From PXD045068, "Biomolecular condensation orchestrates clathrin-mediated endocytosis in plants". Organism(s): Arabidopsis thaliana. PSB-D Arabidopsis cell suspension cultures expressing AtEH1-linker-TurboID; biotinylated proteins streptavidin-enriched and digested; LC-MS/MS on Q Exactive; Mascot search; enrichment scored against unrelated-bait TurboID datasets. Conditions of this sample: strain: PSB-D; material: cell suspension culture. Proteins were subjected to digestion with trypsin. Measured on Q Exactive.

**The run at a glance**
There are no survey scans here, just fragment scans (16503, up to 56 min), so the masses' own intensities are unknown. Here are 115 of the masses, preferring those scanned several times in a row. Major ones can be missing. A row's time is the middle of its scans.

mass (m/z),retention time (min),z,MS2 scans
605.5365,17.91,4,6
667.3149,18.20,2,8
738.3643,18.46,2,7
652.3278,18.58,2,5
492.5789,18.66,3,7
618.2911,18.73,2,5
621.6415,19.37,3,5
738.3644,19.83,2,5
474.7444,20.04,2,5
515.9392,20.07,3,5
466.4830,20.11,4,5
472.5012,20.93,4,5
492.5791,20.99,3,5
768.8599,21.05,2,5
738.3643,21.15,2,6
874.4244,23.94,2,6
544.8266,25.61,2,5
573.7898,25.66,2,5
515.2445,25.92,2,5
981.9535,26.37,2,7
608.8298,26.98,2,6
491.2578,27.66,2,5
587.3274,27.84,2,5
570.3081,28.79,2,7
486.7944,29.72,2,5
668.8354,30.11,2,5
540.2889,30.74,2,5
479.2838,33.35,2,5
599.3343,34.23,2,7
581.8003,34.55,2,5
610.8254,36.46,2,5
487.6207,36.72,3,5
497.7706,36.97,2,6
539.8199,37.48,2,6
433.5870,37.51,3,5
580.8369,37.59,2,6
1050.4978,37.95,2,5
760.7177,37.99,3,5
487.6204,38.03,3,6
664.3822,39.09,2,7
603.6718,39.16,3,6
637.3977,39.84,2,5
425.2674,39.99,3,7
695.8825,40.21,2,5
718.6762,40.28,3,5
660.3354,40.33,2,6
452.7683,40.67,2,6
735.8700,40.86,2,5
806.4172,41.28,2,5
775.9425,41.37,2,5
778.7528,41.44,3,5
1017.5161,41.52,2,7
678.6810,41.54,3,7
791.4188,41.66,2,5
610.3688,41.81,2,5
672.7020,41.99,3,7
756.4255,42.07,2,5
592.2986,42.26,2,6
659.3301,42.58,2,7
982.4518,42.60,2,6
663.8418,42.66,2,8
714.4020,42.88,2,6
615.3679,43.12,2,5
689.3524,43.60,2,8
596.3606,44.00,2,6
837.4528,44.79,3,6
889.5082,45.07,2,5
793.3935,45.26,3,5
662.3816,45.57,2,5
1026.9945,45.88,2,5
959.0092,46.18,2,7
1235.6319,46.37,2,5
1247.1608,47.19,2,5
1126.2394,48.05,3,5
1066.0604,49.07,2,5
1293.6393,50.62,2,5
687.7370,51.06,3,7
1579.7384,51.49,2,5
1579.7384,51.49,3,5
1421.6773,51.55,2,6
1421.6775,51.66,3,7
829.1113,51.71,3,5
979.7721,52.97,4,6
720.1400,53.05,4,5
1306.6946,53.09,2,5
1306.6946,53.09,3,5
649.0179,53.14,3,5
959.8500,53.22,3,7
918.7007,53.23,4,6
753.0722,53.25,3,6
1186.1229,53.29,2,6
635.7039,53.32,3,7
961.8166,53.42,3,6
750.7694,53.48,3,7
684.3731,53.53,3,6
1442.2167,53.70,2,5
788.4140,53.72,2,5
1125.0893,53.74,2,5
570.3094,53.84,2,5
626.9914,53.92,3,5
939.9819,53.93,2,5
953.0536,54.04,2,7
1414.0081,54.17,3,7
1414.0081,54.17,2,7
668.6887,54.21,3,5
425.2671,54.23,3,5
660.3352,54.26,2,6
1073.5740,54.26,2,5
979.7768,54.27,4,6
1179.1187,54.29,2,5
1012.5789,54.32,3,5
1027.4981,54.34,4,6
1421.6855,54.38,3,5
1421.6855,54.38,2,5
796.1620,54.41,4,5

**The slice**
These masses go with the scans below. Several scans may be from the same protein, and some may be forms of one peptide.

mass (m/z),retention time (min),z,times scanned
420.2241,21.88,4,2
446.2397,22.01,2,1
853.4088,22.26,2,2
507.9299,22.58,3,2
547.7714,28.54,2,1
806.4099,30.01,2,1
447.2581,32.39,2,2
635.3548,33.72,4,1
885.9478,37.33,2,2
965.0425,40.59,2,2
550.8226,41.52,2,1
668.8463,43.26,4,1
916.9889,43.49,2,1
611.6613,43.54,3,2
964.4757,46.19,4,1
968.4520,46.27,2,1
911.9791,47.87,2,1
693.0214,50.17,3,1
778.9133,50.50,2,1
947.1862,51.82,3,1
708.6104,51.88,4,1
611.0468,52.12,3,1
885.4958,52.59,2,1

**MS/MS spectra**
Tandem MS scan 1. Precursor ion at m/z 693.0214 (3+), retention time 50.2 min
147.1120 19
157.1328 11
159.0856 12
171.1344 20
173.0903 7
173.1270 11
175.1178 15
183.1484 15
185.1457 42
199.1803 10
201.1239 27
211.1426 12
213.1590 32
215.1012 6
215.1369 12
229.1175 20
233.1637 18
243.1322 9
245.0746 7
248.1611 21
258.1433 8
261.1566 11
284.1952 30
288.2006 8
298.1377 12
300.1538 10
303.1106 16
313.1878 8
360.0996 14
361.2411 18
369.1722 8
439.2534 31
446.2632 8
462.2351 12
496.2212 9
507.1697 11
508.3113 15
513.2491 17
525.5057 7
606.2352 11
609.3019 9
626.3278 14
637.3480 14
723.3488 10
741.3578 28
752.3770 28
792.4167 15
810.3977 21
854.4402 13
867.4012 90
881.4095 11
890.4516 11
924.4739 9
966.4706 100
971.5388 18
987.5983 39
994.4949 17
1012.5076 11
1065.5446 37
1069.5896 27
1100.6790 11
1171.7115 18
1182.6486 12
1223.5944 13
Assignments: 147.1120: y1, 173.1270: IS-CO internal, 183.1484: PL-CO internal, 201.1239: IS internal, 211.1426: PL internal, 215.1012: VD internal, 215.1369: LT internal, 229.1175: LD internal, 233.1637: FL-CO internal, 245.0746: DE internal, 248.1611: y2, 258.1433: SAV internal, 261.1566: FL internal, 303.1106: b3, 360.0996: DDE internal, 361.2411: y3, 439.2534: PLLD internal, 496.2212: b5-NH3, 507.1697: DDEF internal, 508.3113: y4, 513.2491: b5, 609.3019: b6-NH3, 626.3278: b6, 637.3480: y5, 723.3488: b7-H2O, 741.3578: b7, 752.3770: y6, 854.4402: b8, 867.4012: y7, 966.4706: y8, 994.4949: b10-H2O, 1012.5076: b10, 1065.5446: y9, 1223.5944: y11
Best hit: MGNPLLDISAVVDDEFLTK (high)
Protein: Adenosine kinase 2 (ADK2, Q9LZG0)

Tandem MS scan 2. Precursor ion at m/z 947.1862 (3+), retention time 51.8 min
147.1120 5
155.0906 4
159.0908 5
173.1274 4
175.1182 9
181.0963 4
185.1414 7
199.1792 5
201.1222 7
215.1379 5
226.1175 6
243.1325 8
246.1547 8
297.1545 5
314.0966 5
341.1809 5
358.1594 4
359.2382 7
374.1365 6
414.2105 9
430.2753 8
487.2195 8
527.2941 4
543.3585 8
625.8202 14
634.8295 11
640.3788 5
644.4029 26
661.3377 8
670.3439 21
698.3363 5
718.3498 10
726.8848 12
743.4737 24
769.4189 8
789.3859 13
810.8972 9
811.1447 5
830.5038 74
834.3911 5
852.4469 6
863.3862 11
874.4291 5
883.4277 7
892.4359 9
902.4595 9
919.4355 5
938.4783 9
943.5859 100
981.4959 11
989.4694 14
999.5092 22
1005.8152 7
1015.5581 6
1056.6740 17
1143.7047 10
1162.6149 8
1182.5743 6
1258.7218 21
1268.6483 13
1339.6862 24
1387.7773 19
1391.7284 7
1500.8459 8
Assignments: 173.1274: SI-CO internal, 175.1182: y1, 201.1222: SI internal, 215.1379: TI internal, 243.1325: LE internal, 246.1547: y2, 341.1809: PTAA internal, 358.1594: LED internal, 359.2382: y3, 414.2105: b3, 430.2753: y4, 527.2941: b4, 543.3585: y5, 625.8202: b11-H2O^2, 634.8295: b11^2, 640.3788: b5, 644.4029: y6, 661.3377: b12-H2O^2, 670.3439: b12^2, 726.8848: b13^2, 743.4737: y7, 769.4189: b6, 830.5038: y8, 883.4277: b16-H2O^2, 892.4359: b16^2, 943.5859: y9, 981.4959: b8-H2O, 999.5092: b8, 1056.6740: y10, 1143.7047: y11, 1258.7218: y12, 1268.6483: b11, 1339.6862: b12, 1387.7773: y13, 1500.8459: y14
Best hit: IYHLLETEPTAALEDSIISVTIAIAR (high)
Protein: Transcriptional elongation regulator MINIYO (IYO, Q8GYU3)

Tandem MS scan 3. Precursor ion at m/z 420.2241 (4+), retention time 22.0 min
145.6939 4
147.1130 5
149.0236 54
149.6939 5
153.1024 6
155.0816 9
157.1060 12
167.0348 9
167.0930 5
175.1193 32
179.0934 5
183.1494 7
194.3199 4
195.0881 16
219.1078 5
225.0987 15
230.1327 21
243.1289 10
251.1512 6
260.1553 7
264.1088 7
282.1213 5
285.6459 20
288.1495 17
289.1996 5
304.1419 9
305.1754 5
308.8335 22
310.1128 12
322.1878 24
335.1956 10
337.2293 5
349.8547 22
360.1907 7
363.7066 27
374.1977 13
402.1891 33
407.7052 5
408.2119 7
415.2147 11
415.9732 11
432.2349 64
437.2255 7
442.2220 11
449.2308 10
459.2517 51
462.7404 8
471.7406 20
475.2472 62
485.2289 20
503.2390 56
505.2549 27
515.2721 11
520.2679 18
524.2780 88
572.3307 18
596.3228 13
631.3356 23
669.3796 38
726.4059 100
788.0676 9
Assignments: 155.0816: GP internal, 167.0930: HG-CO internal, 175.1193: y1, 195.0881: HG internal, 225.0987: SH internal, 251.1512: IH internal, 260.1553: a2, 264.1088: SHG-H2O internal, 282.1213: SHG internal, 288.1495: b2, 322.1878: y2, 335.1956: y5^2, 349.8547: y9^3, 363.7066: y6^2, 374.1977: a3, 402.1891: b3, 408.2119: b7^2, 432.2349: y7^2, 442.2220: y3-NH3, 459.2517: y3, 475.2472: a4, 485.2289: b4-H2O, 503.2390: b4, 505.2549: b9^2, 515.2721: y9-H2O^2, 524.2780: y9^2, 572.3307: y4, 631.3356: b5, 669.3796: y5, 726.4059: y6
Best hit: RMNTKPSHGPIHFR (high)
Protein: Large ribosomal subunit protein uL13z (RPL13AA, Q9SFU1) (or a close relative)

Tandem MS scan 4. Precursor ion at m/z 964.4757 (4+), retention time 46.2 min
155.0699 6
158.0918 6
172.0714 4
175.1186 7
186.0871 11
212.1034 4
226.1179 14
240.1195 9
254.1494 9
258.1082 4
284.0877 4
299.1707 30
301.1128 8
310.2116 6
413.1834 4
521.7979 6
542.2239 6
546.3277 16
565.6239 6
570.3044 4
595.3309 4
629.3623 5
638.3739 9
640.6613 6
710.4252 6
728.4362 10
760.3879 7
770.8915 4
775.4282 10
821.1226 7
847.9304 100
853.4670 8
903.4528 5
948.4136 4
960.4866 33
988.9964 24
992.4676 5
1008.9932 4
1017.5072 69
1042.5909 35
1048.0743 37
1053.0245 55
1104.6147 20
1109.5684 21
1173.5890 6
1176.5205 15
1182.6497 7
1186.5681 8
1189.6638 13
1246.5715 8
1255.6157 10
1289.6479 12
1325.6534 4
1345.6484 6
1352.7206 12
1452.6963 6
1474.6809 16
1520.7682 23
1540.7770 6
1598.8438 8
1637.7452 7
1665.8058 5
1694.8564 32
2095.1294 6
Assignments: 158.0918: a2, 175.1186: y1, 186.0871: b2, 212.1034: GGP internal, 226.1179: PQ internal, 299.1707: b3, 413.1834: PEW internal, 521.7979: y10^2, 542.2239: PEWE internal, 565.6239: y16^3, 595.3309: y11^2, 638.3739: y6, 640.6613: y18^3, 770.8915: y14^2, 775.4282: y7, 847.9304: y16^2, 903.4528: y17-NH3^2, 960.4866: y18^2, 988.9964: y19^2, 1008.9932: y20-NH3^2, 1017.5072: y20^2, 1042.5909: y10, 1053.0245: y21^2, 1109.5684: y22^2, 1189.6638: y11, 1246.5715: b11, 1255.6157: y24^2, 1345.6484: b12, 1352.7206: y12, 1474.6809: b13, 1540.7770: y14, 1637.7452: b14, 1665.8058: y31^2, 1694.8564: y16
Best hit: NALPEWETTGFVEYIAGGPQPGGMYFPVAHGVHAVR (high)
Protein: F17A17.37 protein (ATHA2-1, Q9SFB1)

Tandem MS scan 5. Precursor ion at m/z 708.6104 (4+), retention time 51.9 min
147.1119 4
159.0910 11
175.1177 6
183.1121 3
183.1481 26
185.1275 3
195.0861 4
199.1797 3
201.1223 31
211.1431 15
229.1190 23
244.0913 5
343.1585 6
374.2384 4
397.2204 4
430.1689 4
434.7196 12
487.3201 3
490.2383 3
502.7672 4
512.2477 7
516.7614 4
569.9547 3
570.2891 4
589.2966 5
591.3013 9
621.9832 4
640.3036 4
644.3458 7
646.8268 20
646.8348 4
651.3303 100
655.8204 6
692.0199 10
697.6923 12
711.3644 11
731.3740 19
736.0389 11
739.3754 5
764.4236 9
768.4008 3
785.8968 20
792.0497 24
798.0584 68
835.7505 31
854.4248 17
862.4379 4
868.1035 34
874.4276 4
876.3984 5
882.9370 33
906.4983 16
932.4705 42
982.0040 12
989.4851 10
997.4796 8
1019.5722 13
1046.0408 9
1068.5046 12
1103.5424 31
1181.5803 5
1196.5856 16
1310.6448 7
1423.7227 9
Assignments: 159.0910: imm W, 175.1177: y1, 183.1481: PL-CO internal, 185.1275: LA internal, 195.0861: GH internal, 201.1223: a2, 211.1431: PL internal, 229.1190: b2, 244.0913: DQ internal, 343.1585: DQV internal, 397.2204: PLW internal, 430.1689: WDQ internal, 434.7196: y7^2, 490.2383: y8-H2O^2, 512.2477: PLWD internal, 569.9547: y14^3, 570.2891: y14^3+i, 591.3013: y10^2, 621.9832: y16^3, 640.3036: PLWDQ internal, 644.3458: y5, 651.3303: y22^4, 655.8204: y11^2, 697.6923: y18^3, 731.3740: y6, 736.0389: y19^3, 739.3754: PLWDQV internal, 785.8968: y13^2, 798.0584: y20^3, 835.7505: y21^3, 854.4248: y14^2, 868.1035: y22^3, 874.4276: y15-NH3^2, 882.9370: y15^2, 932.4705: y16^2, 982.0040: b17^2, 997.4796: y8, 1046.0408: y18^2, 1068.5046: y9, 1103.5424: y19^2, 1181.5803: y10, 1196.5856: y20^2, 1310.6448: y11, 1423.7227: y12
Best hit: VEPLWDQVVGHFLELAEHSNQNLR as its M+1 isotope (high)
Protein: hypothetical protein (AT9943_LOCUS20275, A0A7G2FAW0)

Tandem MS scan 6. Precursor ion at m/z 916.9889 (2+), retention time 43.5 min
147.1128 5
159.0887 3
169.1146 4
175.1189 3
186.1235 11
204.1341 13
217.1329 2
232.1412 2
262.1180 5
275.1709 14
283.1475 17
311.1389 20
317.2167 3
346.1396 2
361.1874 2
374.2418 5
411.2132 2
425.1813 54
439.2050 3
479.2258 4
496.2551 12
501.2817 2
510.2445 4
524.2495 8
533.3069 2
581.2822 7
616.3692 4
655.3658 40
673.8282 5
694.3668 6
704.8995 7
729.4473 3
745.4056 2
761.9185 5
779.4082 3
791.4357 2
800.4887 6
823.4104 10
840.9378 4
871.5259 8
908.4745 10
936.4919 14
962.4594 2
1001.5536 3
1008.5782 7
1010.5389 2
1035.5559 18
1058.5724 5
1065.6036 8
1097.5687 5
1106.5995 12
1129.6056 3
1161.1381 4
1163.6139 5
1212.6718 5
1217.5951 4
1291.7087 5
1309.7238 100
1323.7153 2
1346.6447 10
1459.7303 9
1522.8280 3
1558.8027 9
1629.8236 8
Assignments: 147.1128: y1, 186.1235: y2-H2O, 204.1341: y2, 262.1180: FN internal, 275.1709: y3, 283.1475: a2, 311.1389: b2, 361.1874: FNV internal, 374.2418: y4, 425.1813: b3, 439.2050: PFGH internal, 496.2551: a4, 510.2445: PFGHA internal, 524.2495: b4, 533.3069: y11^2, 581.2822: PFGHAA internal, 616.3692: y6, 655.3658: y13^2, 673.8282: b12^2, 704.8995: y14^2, 729.4473: y7, 761.9185: y15^2, 800.4887: y8, 871.5259: y9, 908.4745: precursor-NH3^2, 962.4594: b8, 1008.5782: y10, 1065.6036: y11, 1212.6718: y12, 1217.5951: b11, 1291.7087: y13-H2O, 1309.7238: y13, 1346.6447: b12, 1459.7303: b13, 1522.8280: y15, 1558.8027: b14, 1629.8236: b15
Best hit: YFNVPFGHAAIELVAGK (high)
Protein: F17A17.37 protein (ATHA2-1, Q9SFB1)

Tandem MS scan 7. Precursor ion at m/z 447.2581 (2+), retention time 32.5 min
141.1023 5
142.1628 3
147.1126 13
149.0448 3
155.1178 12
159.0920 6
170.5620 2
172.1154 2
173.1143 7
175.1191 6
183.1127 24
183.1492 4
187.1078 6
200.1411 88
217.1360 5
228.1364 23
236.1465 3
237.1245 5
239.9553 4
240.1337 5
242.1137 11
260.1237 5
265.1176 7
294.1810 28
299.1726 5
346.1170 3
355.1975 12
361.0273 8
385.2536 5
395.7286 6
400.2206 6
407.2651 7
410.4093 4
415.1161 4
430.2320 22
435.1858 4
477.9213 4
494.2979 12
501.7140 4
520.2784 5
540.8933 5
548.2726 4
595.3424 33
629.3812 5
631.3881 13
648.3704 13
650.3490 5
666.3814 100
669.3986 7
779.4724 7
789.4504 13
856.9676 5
Assignments: 147.1126: y1, 200.1411: a2, 228.1364: b2, 242.1137: ATS-H2O internal, 260.1237: ATS internal, 294.1810: y2, 299.1726: b3, 400.2206: b4, 407.2651: y3, 494.2979: y4, 595.3424: y5, 648.3704: y6-H2O, 666.3814: y6, 779.4724: y7
Best hit: NLATSLFK (high)
Protein: Large ribosomal subunit protein eL8z (RPL7AA, P49692) (or a close relative)

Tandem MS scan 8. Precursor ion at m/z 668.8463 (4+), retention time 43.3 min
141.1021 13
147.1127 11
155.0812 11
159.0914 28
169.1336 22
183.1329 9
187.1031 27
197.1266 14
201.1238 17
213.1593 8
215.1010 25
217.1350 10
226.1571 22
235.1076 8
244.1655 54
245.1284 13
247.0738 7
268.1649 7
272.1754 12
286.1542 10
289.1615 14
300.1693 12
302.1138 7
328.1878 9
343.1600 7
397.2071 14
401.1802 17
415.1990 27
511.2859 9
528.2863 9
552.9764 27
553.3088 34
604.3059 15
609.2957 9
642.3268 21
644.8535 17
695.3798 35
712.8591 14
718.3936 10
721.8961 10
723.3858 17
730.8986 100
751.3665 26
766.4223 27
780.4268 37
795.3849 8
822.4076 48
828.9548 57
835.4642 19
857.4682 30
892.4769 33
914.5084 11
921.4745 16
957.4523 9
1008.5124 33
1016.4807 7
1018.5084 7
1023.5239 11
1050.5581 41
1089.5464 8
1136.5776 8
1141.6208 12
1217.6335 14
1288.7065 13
Assignments: 147.1127: y1, 155.0812: GP internal, 159.0914: imm W, 169.1336: PV-CO internal, 197.1266: PV internal, 226.1571: y2-H2O, 244.1655: y2, 247.0738: MD internal, 268.1649: PVA internal, 272.1754: a2, 300.1693: b2, 302.1138: WD internal, 343.1600: DIN internal, 415.1990: b3, 528.2863: b4, 552.9764: y14^3, 553.3088: y14^3+i, 642.3268: b5, 644.8535: y10^2, 695.3798: y11^2, 721.8961: y12-H2O^2, 730.8986: y12^2, 780.4268: y13^2, 828.9548: y14^2, 857.4682: y15^2, 914.5084: y7, 1141.6208: y9, 1288.7065: y10
Best hit: LWDINMDAGPVATFQVHEYLKPK (high)
Protein: Serine/threonine protein phosphatase 2A 55 kDa regulatory subunit B alpha isoform (PP2AB1, Q38821)

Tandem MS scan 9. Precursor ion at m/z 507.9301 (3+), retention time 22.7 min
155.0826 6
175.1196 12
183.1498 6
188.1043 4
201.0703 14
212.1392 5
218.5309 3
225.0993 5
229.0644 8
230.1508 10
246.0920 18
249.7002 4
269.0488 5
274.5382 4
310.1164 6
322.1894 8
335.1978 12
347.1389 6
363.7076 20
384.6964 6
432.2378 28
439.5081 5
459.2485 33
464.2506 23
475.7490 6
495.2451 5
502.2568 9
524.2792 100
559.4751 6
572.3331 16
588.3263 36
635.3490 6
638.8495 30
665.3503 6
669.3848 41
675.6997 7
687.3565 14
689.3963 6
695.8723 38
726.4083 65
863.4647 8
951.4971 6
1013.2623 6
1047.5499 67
Against scan 3, the neutral mass is about 156.10 Da lighter. Shared peaks include that scan's y3, y4, y5, y5^2, y6, y6^2, y7^2 and y9^2. Shifted by that mass: that scan's b3 to 246.0920 (b2 here), b4 to 347.1389 (b3 here).
Assignments: 155.0826: GP internal, 175.1196: y1, 212.1392: TK-H2O internal, 225.0993: SH internal, 229.0644: b2-NH3, 230.1508: TK internal, 246.0920: b2, 322.1894: y2, 335.1978: y5^2, 347.1389: b3, 363.7076: y6^2, 432.2378: y7^2, 459.2485: y3, 464.2506: y12^3, 475.7490: y8^2, 502.2568: precursor-NH3^3, 524.2792: y9^2, 572.3331: y4, 588.3263: y10^2, 638.8495: y11^2, 669.3848: y5, 687.3565: y12-NH3^2, 695.8723: y12^2, 726.4083: y6, 863.4647: y7, 1047.5499: y9
Best hit: MNTKPSHGPIHFR (high)
Protein: Large ribosomal subunit protein uL13z (RPL13AA, Q9SFU1) (or a close relative)

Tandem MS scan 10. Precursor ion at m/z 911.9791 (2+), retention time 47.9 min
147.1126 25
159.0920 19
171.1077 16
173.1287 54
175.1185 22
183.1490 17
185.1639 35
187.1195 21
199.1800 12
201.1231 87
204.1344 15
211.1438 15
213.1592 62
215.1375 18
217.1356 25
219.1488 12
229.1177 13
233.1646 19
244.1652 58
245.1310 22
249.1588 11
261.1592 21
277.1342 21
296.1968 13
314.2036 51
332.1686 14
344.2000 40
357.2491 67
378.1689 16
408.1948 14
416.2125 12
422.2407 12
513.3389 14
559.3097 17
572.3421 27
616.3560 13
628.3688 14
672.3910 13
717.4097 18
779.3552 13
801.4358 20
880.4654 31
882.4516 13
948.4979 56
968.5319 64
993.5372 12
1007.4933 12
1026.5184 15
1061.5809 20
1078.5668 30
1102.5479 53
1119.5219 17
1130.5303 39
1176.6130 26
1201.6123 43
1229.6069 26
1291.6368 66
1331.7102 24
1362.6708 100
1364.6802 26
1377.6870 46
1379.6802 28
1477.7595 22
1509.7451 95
Assignments: 147.1126: y1, 173.1287: a2, 183.1490: IP-CO internal, 201.1231: b2, 211.1438: IP internal, 229.1177: DL internal, 233.1646: IF-CO internal, 244.1652: y2, 261.1592: IF internal, 296.1968: b3-H2O, 314.2036: b3, 357.2491: y3, 559.3097: y5, 672.3910: y6, 801.4358: y7, 948.4979: y8, 1061.5809: y9, 1176.6130: y10, 1291.6368: y11, 1362.6708: y12, 1509.7451: y13
Best hit: SLIFADDLFELSDIPK (high)
Protein: Outer envelope protein 64, mitochondrial (OM64, F4KCL7)

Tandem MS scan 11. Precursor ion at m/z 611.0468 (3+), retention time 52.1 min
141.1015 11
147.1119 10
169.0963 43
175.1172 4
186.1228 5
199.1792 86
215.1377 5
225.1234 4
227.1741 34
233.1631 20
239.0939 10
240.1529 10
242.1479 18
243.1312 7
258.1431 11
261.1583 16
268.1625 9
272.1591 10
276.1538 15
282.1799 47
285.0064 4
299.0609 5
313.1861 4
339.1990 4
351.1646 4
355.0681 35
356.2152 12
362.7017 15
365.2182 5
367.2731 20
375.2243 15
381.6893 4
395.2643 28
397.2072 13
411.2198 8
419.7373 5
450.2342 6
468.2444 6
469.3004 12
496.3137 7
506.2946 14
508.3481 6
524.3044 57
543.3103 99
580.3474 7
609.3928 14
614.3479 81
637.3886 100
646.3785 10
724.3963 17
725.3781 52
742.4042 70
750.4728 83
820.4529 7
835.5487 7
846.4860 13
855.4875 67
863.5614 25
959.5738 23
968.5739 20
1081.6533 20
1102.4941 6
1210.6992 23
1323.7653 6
Assignments: 141.1015: PA-CO internal, 147.1119: y1, 169.0963: PA internal, 199.1792: a2, 215.1377: IE-CO internal, 225.1234: IE-H2O internal, 227.1741: b2, 242.1479: LQ internal, 243.1312: IE internal, 258.1431: y2-H2O, 268.1625: PAV internal, 272.1591: y5^2, 276.1538: y2, 282.1799: IPA internal, 313.1861: LQA internal, 339.1990: APAV internal, 356.2152: LIE internal, 362.7017: y7-H2O^2, 375.2243: y3, 395.2643: b4, 397.2072: PAVE internal, 419.7373: y8-NH3^2, 469.3004: LIEL internal, 508.3481: b5, 524.3044: PALIE internal, 543.3103: y5, 614.3479: y6, 637.3886: PALIEL internal, 724.3963: y7-H2O, 725.3781: y7-NH3, 742.4042: y7, 750.4728: b7, 855.4875: y8, 863.5614: b8, 968.5739: y9, 1081.6533: y10, 1210.6992: y11
Best hit: LIPALIELLLQAPAVEK (high)
Protein: hypothetical protein (AT9943_LOCUS20275, A0A7G2FAW0)

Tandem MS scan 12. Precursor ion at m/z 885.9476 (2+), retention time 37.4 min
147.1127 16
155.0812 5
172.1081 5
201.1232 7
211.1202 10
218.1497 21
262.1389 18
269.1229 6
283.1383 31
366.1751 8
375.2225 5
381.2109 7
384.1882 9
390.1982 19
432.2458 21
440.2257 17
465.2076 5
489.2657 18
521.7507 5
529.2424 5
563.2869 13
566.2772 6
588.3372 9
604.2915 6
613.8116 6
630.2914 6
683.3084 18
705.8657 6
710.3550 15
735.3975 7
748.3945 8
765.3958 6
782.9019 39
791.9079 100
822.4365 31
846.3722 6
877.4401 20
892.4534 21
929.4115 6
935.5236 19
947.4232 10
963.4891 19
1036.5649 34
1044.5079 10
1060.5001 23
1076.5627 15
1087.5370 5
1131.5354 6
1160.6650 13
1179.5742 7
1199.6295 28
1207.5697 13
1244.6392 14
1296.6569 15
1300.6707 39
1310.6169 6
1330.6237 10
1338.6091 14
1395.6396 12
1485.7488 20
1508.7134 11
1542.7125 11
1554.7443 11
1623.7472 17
Assignments: 147.1127: y1, 155.0812: PG internal, 201.1232: y2-NH3, 218.1497: y2, 283.1383: PGQ internal, 384.1882: PGQT internal, 390.1982: y4, 489.2657: y5, 588.3372: y6, 705.8657: y13-H2O^2, 735.3975: y7, 782.9019: y15-H2O^2, 791.9079: y15^2, 822.4365: y8, 877.4401: precursor-NH3^2, 935.5236: y9, 1036.5649: y10, 1199.6295: y11, 1300.6707: y12, 1485.7488: y14
Best hit: TSPGQTYTLSFVVGDAK (high)
Protein: F17A17.37 protein (ATHA2-1, Q9SFB1)

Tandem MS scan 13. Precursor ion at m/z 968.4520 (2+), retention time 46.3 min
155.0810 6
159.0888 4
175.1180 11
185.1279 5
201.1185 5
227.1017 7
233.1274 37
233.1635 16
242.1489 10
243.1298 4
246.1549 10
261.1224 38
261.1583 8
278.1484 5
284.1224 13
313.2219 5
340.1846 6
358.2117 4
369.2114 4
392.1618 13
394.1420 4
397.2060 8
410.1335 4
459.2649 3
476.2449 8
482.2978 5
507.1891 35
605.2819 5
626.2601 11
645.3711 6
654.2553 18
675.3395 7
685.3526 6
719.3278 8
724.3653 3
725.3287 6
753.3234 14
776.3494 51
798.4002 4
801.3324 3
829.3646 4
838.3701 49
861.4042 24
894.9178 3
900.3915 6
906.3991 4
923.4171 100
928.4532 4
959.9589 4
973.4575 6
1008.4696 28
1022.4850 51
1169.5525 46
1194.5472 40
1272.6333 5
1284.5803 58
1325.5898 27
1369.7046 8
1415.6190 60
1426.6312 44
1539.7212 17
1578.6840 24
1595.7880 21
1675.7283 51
Assignments: 175.1180: y1, 233.1274: PY-CO internal, 233.1635: a2, 246.1549: y2, 261.1224: PY internal, 261.1583: b2, 358.2117: b3, 392.1618: PYM internal, 394.1420: MDF internal, 410.1335: YMD internal, 476.2449: y4, 507.1891: PYMD internal, 605.2819: y5, 654.2553: PYMDF internal, 719.3278: y6, 753.3234: PYMDFV internal, 776.3494: y7, 829.3646: y14-H2O^2, 838.3701: y14^2, 894.9178: y15^2, 906.3991: y8-NH3, 923.4171: y8, 1022.4850: y9, 1169.5525: y10, 1284.5803: y11, 1415.6190: y12, 1578.6840: y13, 1675.7283: y14
Best hit: FLPYMDFVFGNETEAR (high)
Protein: Adenosine kinase 2 (ADK2, Q9LZG0)

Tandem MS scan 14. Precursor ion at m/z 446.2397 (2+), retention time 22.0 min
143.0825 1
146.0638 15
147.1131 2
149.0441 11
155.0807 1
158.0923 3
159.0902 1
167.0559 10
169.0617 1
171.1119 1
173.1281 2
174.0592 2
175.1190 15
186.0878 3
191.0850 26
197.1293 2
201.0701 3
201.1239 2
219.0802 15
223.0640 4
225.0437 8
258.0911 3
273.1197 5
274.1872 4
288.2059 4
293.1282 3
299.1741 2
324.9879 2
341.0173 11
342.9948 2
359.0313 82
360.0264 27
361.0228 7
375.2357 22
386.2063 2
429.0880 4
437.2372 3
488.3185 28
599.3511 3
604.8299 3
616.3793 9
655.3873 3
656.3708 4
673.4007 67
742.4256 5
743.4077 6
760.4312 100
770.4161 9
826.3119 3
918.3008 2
Assignments: 158.0923: y1-NH3, 173.1281: TV-CO internal, 175.1190: y1, 186.0878: GQ internal, 191.0850: a2, 201.0701: b2-H2O, 201.1239: TV internal, 219.0802: b2, 258.0911: b3-H2O, 273.1197: SGQ internal, 274.1872: y2, 299.1741: GQI internal, 375.2357: y3, 386.2063: SGQI internal, 437.2372: precursor-H2O^2, 488.3185: y4, 599.3511: y5-NH3, 616.3793: y5, 655.3873: y6-H2O, 656.3708: y6-NH3, 673.4007: y6, 742.4256: y7-H2O, 743.4077: y7-NH3, 760.4312: y7
Best hit: MSGQITVR (high)
Protein: Translocase of chloroplast 159, chloroplastic (TOC159, O81283)

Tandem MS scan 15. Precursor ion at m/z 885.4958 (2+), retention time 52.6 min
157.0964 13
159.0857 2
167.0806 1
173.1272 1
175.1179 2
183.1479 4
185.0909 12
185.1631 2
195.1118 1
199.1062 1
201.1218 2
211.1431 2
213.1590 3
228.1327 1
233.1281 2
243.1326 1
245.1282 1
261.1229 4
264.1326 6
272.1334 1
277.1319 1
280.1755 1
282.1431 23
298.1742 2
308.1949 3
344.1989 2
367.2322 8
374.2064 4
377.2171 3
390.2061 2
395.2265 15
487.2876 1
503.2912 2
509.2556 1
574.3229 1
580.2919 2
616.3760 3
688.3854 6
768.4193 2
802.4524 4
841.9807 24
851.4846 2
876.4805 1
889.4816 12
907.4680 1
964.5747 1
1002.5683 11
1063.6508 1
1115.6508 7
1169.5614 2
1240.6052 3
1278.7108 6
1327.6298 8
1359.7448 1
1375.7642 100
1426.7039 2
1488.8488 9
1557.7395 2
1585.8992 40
Assignments: 157.0964: a2, 167.0806: b2-H2O, 173.1272: LS-CO internal, 175.1179: y1, 183.1479: PL-CO internal, 185.0909: b2, 195.1118: PP internal, 201.1218: LS internal, 211.1431: PL internal, 233.1281: PY-CO internal, 261.1229: PY internal, 264.1326: b3-H2O, 282.1431: b3, 308.1949: PPL internal, 367.2322: a4, 374.2064: LPY internal, 377.2171: b4-H2O, 390.2061: y3, 395.2265: b4, 487.2876: LPYL internal, 503.2912: y4, 574.3229: PYLLS internal, 616.3760: y5, 688.3854: y11^2, 768.4193: b7, 802.4524: y6, 841.9807: y14^2, 889.4816: y7, 1002.5683: y8, 1115.6508: y9, 1278.7108: y10, 1375.7642: y11, 1488.8488: y12, 1585.8992: y13
Best hit: SPPLPYLLSWLLQSR (fairly high)
Protein: Translocase of chloroplast 159, chloroplastic (TOC159, O81283)

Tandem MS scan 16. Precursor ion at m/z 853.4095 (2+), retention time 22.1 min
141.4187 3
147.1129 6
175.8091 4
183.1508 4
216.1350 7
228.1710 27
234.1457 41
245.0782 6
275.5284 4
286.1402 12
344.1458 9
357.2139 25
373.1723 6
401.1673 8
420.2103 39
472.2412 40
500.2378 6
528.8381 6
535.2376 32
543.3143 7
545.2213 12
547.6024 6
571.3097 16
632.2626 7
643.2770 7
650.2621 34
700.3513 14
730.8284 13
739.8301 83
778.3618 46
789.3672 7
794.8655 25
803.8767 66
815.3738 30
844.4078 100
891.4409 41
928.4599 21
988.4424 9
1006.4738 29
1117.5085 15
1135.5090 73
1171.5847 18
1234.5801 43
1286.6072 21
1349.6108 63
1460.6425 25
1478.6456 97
Assignments: 147.1129: y1, 216.1350: y2-H2O, 228.1710: b2, 234.1457: y2, 245.0782: ED internal, 344.1458: EDV internal, 357.2139: b3, 373.1723: KED internal, 420.2103: y4, 472.2412: b4, 535.2376: y5, 543.3143: a5, 571.3097: b5, 632.2626: y6-H2O, 650.2621: y6, 700.3513: b6, 730.8284: y13-H2O^2, 739.8301: y13^2, 778.3618: y7, 794.8655: y14-H2O^2, 803.8767: y14^2, 815.3738: b7, 844.4078: precursor-H2O^2, 891.4409: y8, 928.4599: b8, 1006.4738: y9, 1117.5085: y10-H2O, 1135.5090: y10, 1171.5847: b10, 1234.5801: y11, 1286.6072: b11, 1349.6108: y12, 1460.6425: y13-H2O, 1478.6456: y13
Best hit: VKEDVEDIKDDGESK (high)
Protein: Translocase of chloroplast 159, chloroplastic (TOC159, O81283)

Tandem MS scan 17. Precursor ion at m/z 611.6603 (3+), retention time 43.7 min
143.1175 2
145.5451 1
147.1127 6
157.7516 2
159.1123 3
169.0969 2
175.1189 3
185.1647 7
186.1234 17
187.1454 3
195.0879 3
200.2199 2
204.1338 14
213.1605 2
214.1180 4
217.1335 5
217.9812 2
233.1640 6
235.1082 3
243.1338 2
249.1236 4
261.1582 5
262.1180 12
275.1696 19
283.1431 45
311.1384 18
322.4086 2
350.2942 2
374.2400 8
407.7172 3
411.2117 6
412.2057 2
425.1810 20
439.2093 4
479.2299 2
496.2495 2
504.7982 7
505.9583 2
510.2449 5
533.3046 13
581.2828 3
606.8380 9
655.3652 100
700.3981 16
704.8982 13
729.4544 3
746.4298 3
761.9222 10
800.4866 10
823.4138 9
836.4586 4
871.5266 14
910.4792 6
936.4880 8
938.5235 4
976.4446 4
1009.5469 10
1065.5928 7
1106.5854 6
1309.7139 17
The same neutral mass as scan 6, at another charge and at about the same time. Shared peaks include scan 6's y8, y9, y11, y11^2, y13, y13^2, y14^2 and y15^2.
Assignments: 147.1127: y1, 185.1647: LV-CO internal, 186.1234: y2-H2O, 195.0879: GH internal, 204.1338: y2, 213.1605: LV internal, 214.1180: NV internal, 243.1338: IE internal, 262.1180: FN internal, 275.1696: y3, 283.1431: a2, 311.1384: b2, 374.2400: y4, 425.1810: b3, 439.2093: PFGH internal, 504.7982: y10^2, 510.2449: PFGHA internal, 533.3046: y11^2, 581.2828: PFGHAA internal, 606.8380: y12^2, 655.3652: y13^2, 704.8982: y14^2, 729.4544: y7, 761.9222: y15^2, 800.4866: y8, 871.5266: y9, 1065.5928: y11, 1309.7139: y13
Best hit: YFNVPFGHAAIELVAGK (high)
Protein: F17A17.37 protein (ATHA2-1, Q9SFB1)

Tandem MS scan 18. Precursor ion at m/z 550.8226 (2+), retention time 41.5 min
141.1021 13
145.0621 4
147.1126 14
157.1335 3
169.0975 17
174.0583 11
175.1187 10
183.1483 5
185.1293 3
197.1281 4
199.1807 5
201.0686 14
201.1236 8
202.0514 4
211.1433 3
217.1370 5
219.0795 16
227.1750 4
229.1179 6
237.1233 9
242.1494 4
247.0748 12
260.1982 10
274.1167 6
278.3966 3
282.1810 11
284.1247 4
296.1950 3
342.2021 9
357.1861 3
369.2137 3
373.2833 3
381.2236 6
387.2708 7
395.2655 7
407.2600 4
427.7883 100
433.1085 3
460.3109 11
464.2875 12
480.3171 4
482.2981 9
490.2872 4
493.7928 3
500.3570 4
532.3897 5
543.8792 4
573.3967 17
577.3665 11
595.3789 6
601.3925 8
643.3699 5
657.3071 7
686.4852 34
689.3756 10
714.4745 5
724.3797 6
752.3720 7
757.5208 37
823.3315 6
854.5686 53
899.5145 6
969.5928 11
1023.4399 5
Assignments: 141.1021: PA-CO internal, 147.1126: y1, 157.1335: AL-CO internal, 169.0975: PA internal, 185.1293: AL internal, 199.1807: LL-CO internal, 201.1236: LS internal, 219.0795: a2, 227.1750: LL internal, 247.0748: b2, 260.1982: y2, 282.1810: PAL internal, 284.1247: DPA internal, 373.2833: y3, 395.2655: PALL internal, 427.7883: y8^2, 460.3109: y4, 482.2981: PALLS internal, 573.3967: y5, 595.3789: PALLSI internal, 686.4852: y6, 757.5208: y7, 854.5686: y8, 969.5928: y9
Best hit: MDPALLSILK (high)
Protein: Transcriptional elongation regulator MINIYO (IYO, Q8GYU3)

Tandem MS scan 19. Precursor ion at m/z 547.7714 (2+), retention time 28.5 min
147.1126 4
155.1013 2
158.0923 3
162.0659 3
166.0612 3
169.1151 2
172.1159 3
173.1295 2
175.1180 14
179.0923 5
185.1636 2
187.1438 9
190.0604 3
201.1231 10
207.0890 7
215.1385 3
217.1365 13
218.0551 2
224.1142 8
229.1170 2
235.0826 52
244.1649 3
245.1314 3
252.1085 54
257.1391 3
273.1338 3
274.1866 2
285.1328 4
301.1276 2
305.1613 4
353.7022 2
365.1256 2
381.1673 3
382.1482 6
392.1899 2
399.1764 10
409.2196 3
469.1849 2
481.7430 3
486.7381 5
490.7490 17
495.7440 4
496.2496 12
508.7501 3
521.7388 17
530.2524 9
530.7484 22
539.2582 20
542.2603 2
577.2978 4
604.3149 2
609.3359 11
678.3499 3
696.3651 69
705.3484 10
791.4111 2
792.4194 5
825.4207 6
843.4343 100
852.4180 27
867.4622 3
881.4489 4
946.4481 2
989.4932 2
Assignments: 158.0923: y1-NH3, 173.1295: SL-CO internal, 175.1180: y1, 201.1231: SL internal, 224.1142: a2, 235.0826: b2-NH3, 252.1085: b2, 257.1391: HF-CO internal, 285.1328: HF internal, 305.1613: y2-NH3, 381.1673: b3-H2O, 382.1482: b3-NH3, 392.1899: y3-NH3, 399.1764: b3, 409.2196: y3, 469.1849: b4-NH3, 481.7430: y8-H2O^2, 490.7490: y8^2, 496.2496: y4, 539.2582: precursor-NH3^2, 609.3359: y5, 678.3499: y6-H2O, 696.3651: y6, 825.4207: y7-H2O, 843.4343: y7
Best hit: NHFSLSSFR (high)
Protein: Cycloartenol-C-24-methyltransferase (SMT1, Q9LM02)

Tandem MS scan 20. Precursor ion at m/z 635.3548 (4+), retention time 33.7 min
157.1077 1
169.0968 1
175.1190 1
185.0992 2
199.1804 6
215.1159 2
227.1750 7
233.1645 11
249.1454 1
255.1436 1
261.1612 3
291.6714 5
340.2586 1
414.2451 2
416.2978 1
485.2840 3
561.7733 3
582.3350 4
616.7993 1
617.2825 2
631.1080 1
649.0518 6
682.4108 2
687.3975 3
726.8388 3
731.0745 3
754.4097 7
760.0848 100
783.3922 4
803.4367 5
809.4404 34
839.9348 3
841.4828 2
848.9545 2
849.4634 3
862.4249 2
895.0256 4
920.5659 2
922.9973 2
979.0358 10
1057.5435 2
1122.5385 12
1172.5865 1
Assignments: 157.1077: y1-H2O, 169.0968: PA internal, 175.1190: y1, 233.1645: a2, 255.1436: y2-NH3, 261.1612: b2, 291.6714: y6^2, 414.2451: y4, 485.2840: y5, 582.3350: y6, 649.0518: y19^3, 682.4108: y13^2, 687.3975: y20^3, 731.0745: y21^3, 760.0848: y22^3, 895.0256: y18^2, 920.5659: y9, 979.0358: b18^2
Best hit: LFSMDRPAGLSSSLRPLKPAAAPR (fairly high)
Protein: Translocase of chloroplast 159, chloroplastic (TOC159, O81283)

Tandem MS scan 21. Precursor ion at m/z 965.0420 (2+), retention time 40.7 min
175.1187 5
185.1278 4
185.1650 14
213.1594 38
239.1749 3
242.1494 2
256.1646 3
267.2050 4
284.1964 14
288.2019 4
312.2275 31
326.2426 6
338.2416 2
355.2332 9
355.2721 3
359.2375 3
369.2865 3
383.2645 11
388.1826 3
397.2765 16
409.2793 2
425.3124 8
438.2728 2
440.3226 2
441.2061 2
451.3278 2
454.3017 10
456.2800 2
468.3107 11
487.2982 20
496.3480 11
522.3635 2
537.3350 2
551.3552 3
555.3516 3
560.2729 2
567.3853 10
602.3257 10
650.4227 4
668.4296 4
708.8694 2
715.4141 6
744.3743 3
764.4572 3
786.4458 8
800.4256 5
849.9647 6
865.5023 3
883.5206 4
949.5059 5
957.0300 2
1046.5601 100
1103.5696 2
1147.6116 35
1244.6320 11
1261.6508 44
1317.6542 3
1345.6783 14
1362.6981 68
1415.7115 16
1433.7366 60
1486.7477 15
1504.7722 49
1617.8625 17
Assignments: 175.1187: y1, 185.1278: LA internal, 185.1650: a2, 213.1594: b2, 256.1646: LAA internal, 284.1964: VLA internal, 288.2019: y2, 312.2275: b3, 326.2426: LVL internal, 355.2332: VLAA internal, 359.2375: y3, 388.1826: ATNT internal, 425.3124: b4, 487.2982: y4, 496.3480: b5, 560.2729: PYALD internal, 567.3853: b6, 602.3257: y5, 650.4227: b7-H2O, 668.4296: b7, 715.4141: y6, 744.3743: y14-NH3^2, 786.4458: y7, 800.4256: y15-H2O^2, 849.9647: y16-H2O^2, 883.5206: b9, 949.5059: y8, 1046.5601: y9, 1147.6116: y10, 1244.6320: y11-NH3, 1261.6508: y11, 1345.6783: y12-NH3, 1362.6981: y12, 1433.7366: y13, 1504.7722: y14, 1617.8625: y15
Best hit: VLVLAATNTPYALDQAIR (high)
Protein: Protein SUPPRESSOR OF K(+) TRANSPORT GROWTH DEFECT 1 (SKD1, Q9ZNT0)

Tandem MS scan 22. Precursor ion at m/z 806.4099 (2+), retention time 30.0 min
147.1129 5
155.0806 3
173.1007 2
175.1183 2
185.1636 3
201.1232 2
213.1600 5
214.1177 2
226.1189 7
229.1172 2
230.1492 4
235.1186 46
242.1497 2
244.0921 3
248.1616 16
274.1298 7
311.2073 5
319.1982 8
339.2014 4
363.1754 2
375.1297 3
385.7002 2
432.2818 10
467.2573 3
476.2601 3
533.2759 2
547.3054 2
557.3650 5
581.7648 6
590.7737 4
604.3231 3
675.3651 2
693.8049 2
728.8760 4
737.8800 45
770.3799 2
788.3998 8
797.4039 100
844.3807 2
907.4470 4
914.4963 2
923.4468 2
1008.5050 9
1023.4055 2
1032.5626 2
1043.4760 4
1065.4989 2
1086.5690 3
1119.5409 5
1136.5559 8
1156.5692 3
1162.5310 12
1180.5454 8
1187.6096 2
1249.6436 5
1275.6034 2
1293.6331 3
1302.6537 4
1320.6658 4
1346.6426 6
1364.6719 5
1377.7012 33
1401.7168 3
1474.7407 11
Assignments: 147.1129: y1, 155.0806: PG internal, 201.1232: DL-CO internal, 226.1189: PGA internal, 229.1172: DL internal, 230.1492: y2-H2O, 235.1186: b2, 242.1497: IQ internal, 244.0921: QD internal, 248.1616: y2, 274.1298: b3-H2O, 319.1982: y3, 339.2014: PGAI internal, 363.1754: b4, 375.1297: MQD internal, 432.2818: y4, 467.2573: PGAIQ internal, 476.2601: b5, 547.3054: y5, 581.7648: b11-H2O^2, 590.7737: b11^2, 604.3231: b6, 675.3651: y6, 728.8760: y14-H2O^2, 737.8800: y14^2, 788.3998: b8-H2O, 797.4039: precursor-H2O^2, 907.4470: y8, 1008.5050: y9, 1065.4989: b10, 1119.5409: y10-NH3, 1136.5559: y10, 1162.5310: b11-H2O, 1180.5454: b11, 1249.6436: y11, 1275.6034: b12-H2O, 1293.6331: b12, 1302.6537: y12-H2O, 1320.6658: y12, 1346.6426: b13-H2O, 1364.6719: b13, 1377.7012: y13, 1474.7407: y14
Best hit: HPGAIQTTMQDLATK (high)
Protein: Protein SUPPRESSOR OF K(+) TRANSPORT GROWTH DEFECT 1 (SKD1, Q9ZNT0)

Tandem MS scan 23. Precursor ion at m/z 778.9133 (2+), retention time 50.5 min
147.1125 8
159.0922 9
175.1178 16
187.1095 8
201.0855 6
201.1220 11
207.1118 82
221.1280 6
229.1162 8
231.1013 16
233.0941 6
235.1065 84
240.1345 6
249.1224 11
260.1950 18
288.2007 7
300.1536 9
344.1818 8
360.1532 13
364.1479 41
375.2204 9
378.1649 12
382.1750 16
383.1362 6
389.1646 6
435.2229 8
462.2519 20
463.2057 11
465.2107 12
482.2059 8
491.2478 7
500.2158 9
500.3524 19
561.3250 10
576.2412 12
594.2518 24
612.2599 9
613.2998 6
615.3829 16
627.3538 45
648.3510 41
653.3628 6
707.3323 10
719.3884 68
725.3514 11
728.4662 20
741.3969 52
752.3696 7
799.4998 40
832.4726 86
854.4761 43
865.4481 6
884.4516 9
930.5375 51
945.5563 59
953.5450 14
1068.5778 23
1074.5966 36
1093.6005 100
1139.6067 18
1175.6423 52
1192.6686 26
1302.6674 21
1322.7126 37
Assignments: 147.1125: y1, 201.1220: DI-CO internal, 207.1118: a2, 221.1280: FT-CO internal, 229.1162: DI internal, 235.1065: b2, 249.1224: FT internal, 260.1950: y2, 344.1818: TEI internal, 360.1532: FTE-H2O internal, 375.2204: y3, 378.1649: FTE internal, 382.1750: b3, 389.1646: SVSD internal, 462.2519: y4, 465.2107: b4-H2O, 491.2478: FTEI internal, 561.3250: y5, 594.2518: b5-H2O, 612.2599: b5, 648.3510: y6, 707.3323: b6-H2O, 719.3884: y7, 725.3514: b6, 832.4726: y8, 945.5563: y9, 1074.5966: y10, 1175.6423: y11, 1322.7126: y12
Best hit: SFFTEIIASVSDIK (high)
Protein: Serine/threonine protein phosphatase 2A 55 kDa regulatory subunit B alpha isoform (PP2AB1, Q38821)

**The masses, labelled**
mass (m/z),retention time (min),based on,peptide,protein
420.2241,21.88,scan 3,RMNTKPSHGPIHFR,RPL13AA (or a close relative)
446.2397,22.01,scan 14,MSGQITVR,TOC159
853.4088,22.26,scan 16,VKEDVEDIKDDGESK,TOC159
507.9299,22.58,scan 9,MNTKPSHGPIHFR,RPL13AA (or a close relative)
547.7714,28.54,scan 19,NHFSLSSFR,SMT1
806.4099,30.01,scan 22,HPGAIQTTMQDLATK,SKD1
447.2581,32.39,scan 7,NLATSLFK,RPL7AA (or a close relative)
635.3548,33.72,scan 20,LFSMDRPAGLSSSLRPLKPAAAPR,TOC159
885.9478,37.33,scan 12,TSPGQTYTLSFVVGDAK,ATHA2-1
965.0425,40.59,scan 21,VLVLAATNTPYALDQAIR,SKD1
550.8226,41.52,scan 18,MDPALLSILK,IYO
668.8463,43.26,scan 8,LWDINMDAGPVATFQVHEYLKPK,PP2AB1
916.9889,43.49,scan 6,YFNVPFGHAAIELVAGK,ATHA2-1
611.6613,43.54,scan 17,YFNVPFGHAAIELVAGK,ATHA2-1
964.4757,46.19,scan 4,NALPEWETTGFVEYIAGGPQPGGMYFPVAHGVHAVR,ATHA2-1
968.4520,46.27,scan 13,FLPYMDFVFGNETEAR,ADK2
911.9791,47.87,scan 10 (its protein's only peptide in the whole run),SLIFADDLFELSDIPK,OM64 (rests on one peptide)
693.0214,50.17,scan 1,MGNPLLDISAVVDDEFLTK,ADK2
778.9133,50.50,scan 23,SFFTEIIASVSDIK,PP2AB1
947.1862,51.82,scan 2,IYHLLETEPTAALEDSIISVTIAIAR,IYO
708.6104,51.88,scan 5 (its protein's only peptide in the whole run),VEPLWDQVVGHFLELAEHSNQNLR as its M+1 isotope,hypothetical protein (A0A7G2FAW0) (rests on one peptide)
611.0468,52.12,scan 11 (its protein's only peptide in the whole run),LIPALIELLLQAPAVEK,hypothetical protein (A0A7G2FAW0) (rests on one peptide)
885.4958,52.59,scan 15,SPPLPYLLSWLLQSR,TOC159

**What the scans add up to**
- Scans 1 and 13: 2 peptides of Adenosine kinase 2 (ADK2, Q9LZG0). These scans cover residues 14-32 and 213-228 of its 345 residues.
- Scans 2 and 18: 2 peptides of Transcriptional elongation regulator MINIYO (IYO, Q8GYU3). These scans cover residues 238-247 and 554-579 of its 1465 residues.
- Scans 3 and 9: 2 peptides of Large ribosomal subunit protein uL13z (RPL13AA, Q9SFU1). These scans cover residues 66-79 of its 206 residues. Each could also come from a close relative.
- Scans 4, 6, 12 and 17: 3 peptides of F17A17.37 protein (ATHA2-1, Q9SFB1). These scans cover residues 52-87, 246-262 and 272-288 of its 365 residues.
- Scans 5 and 11: 2 peptides of hypothetical protein (AT9943_LOCUS20275, A0A7G2FAW0). These scans cover residues 730-753 and 1299-1315 of its 1664 residues.
- Scans 8 and 23: 2 peptides of Serine/threonine protein phosphatase 2A 55 kDa regulatory subunit B alpha isoform (PP2AB1, Q38821). These scans cover residues 336-349 and 367-389 of its 513 residues.
- Scans 14, 15, 16 and 20: 4 peptides of Translocase of chloroplast 159, chloroplastic (TOC159, O81283). These scans cover residues 143-157, 734-757, 1095-1109 and 1459-1466 of its 1503 residues.
- Scans 21 and 22: 2 peptides of Protein SUPPRESSOR OF K(+) TRANSPORT GROWTH DEFECT 1 (SKD1, Q9ZNT0). These scans cover residues 270-287 and 375-389 of its 435 residues.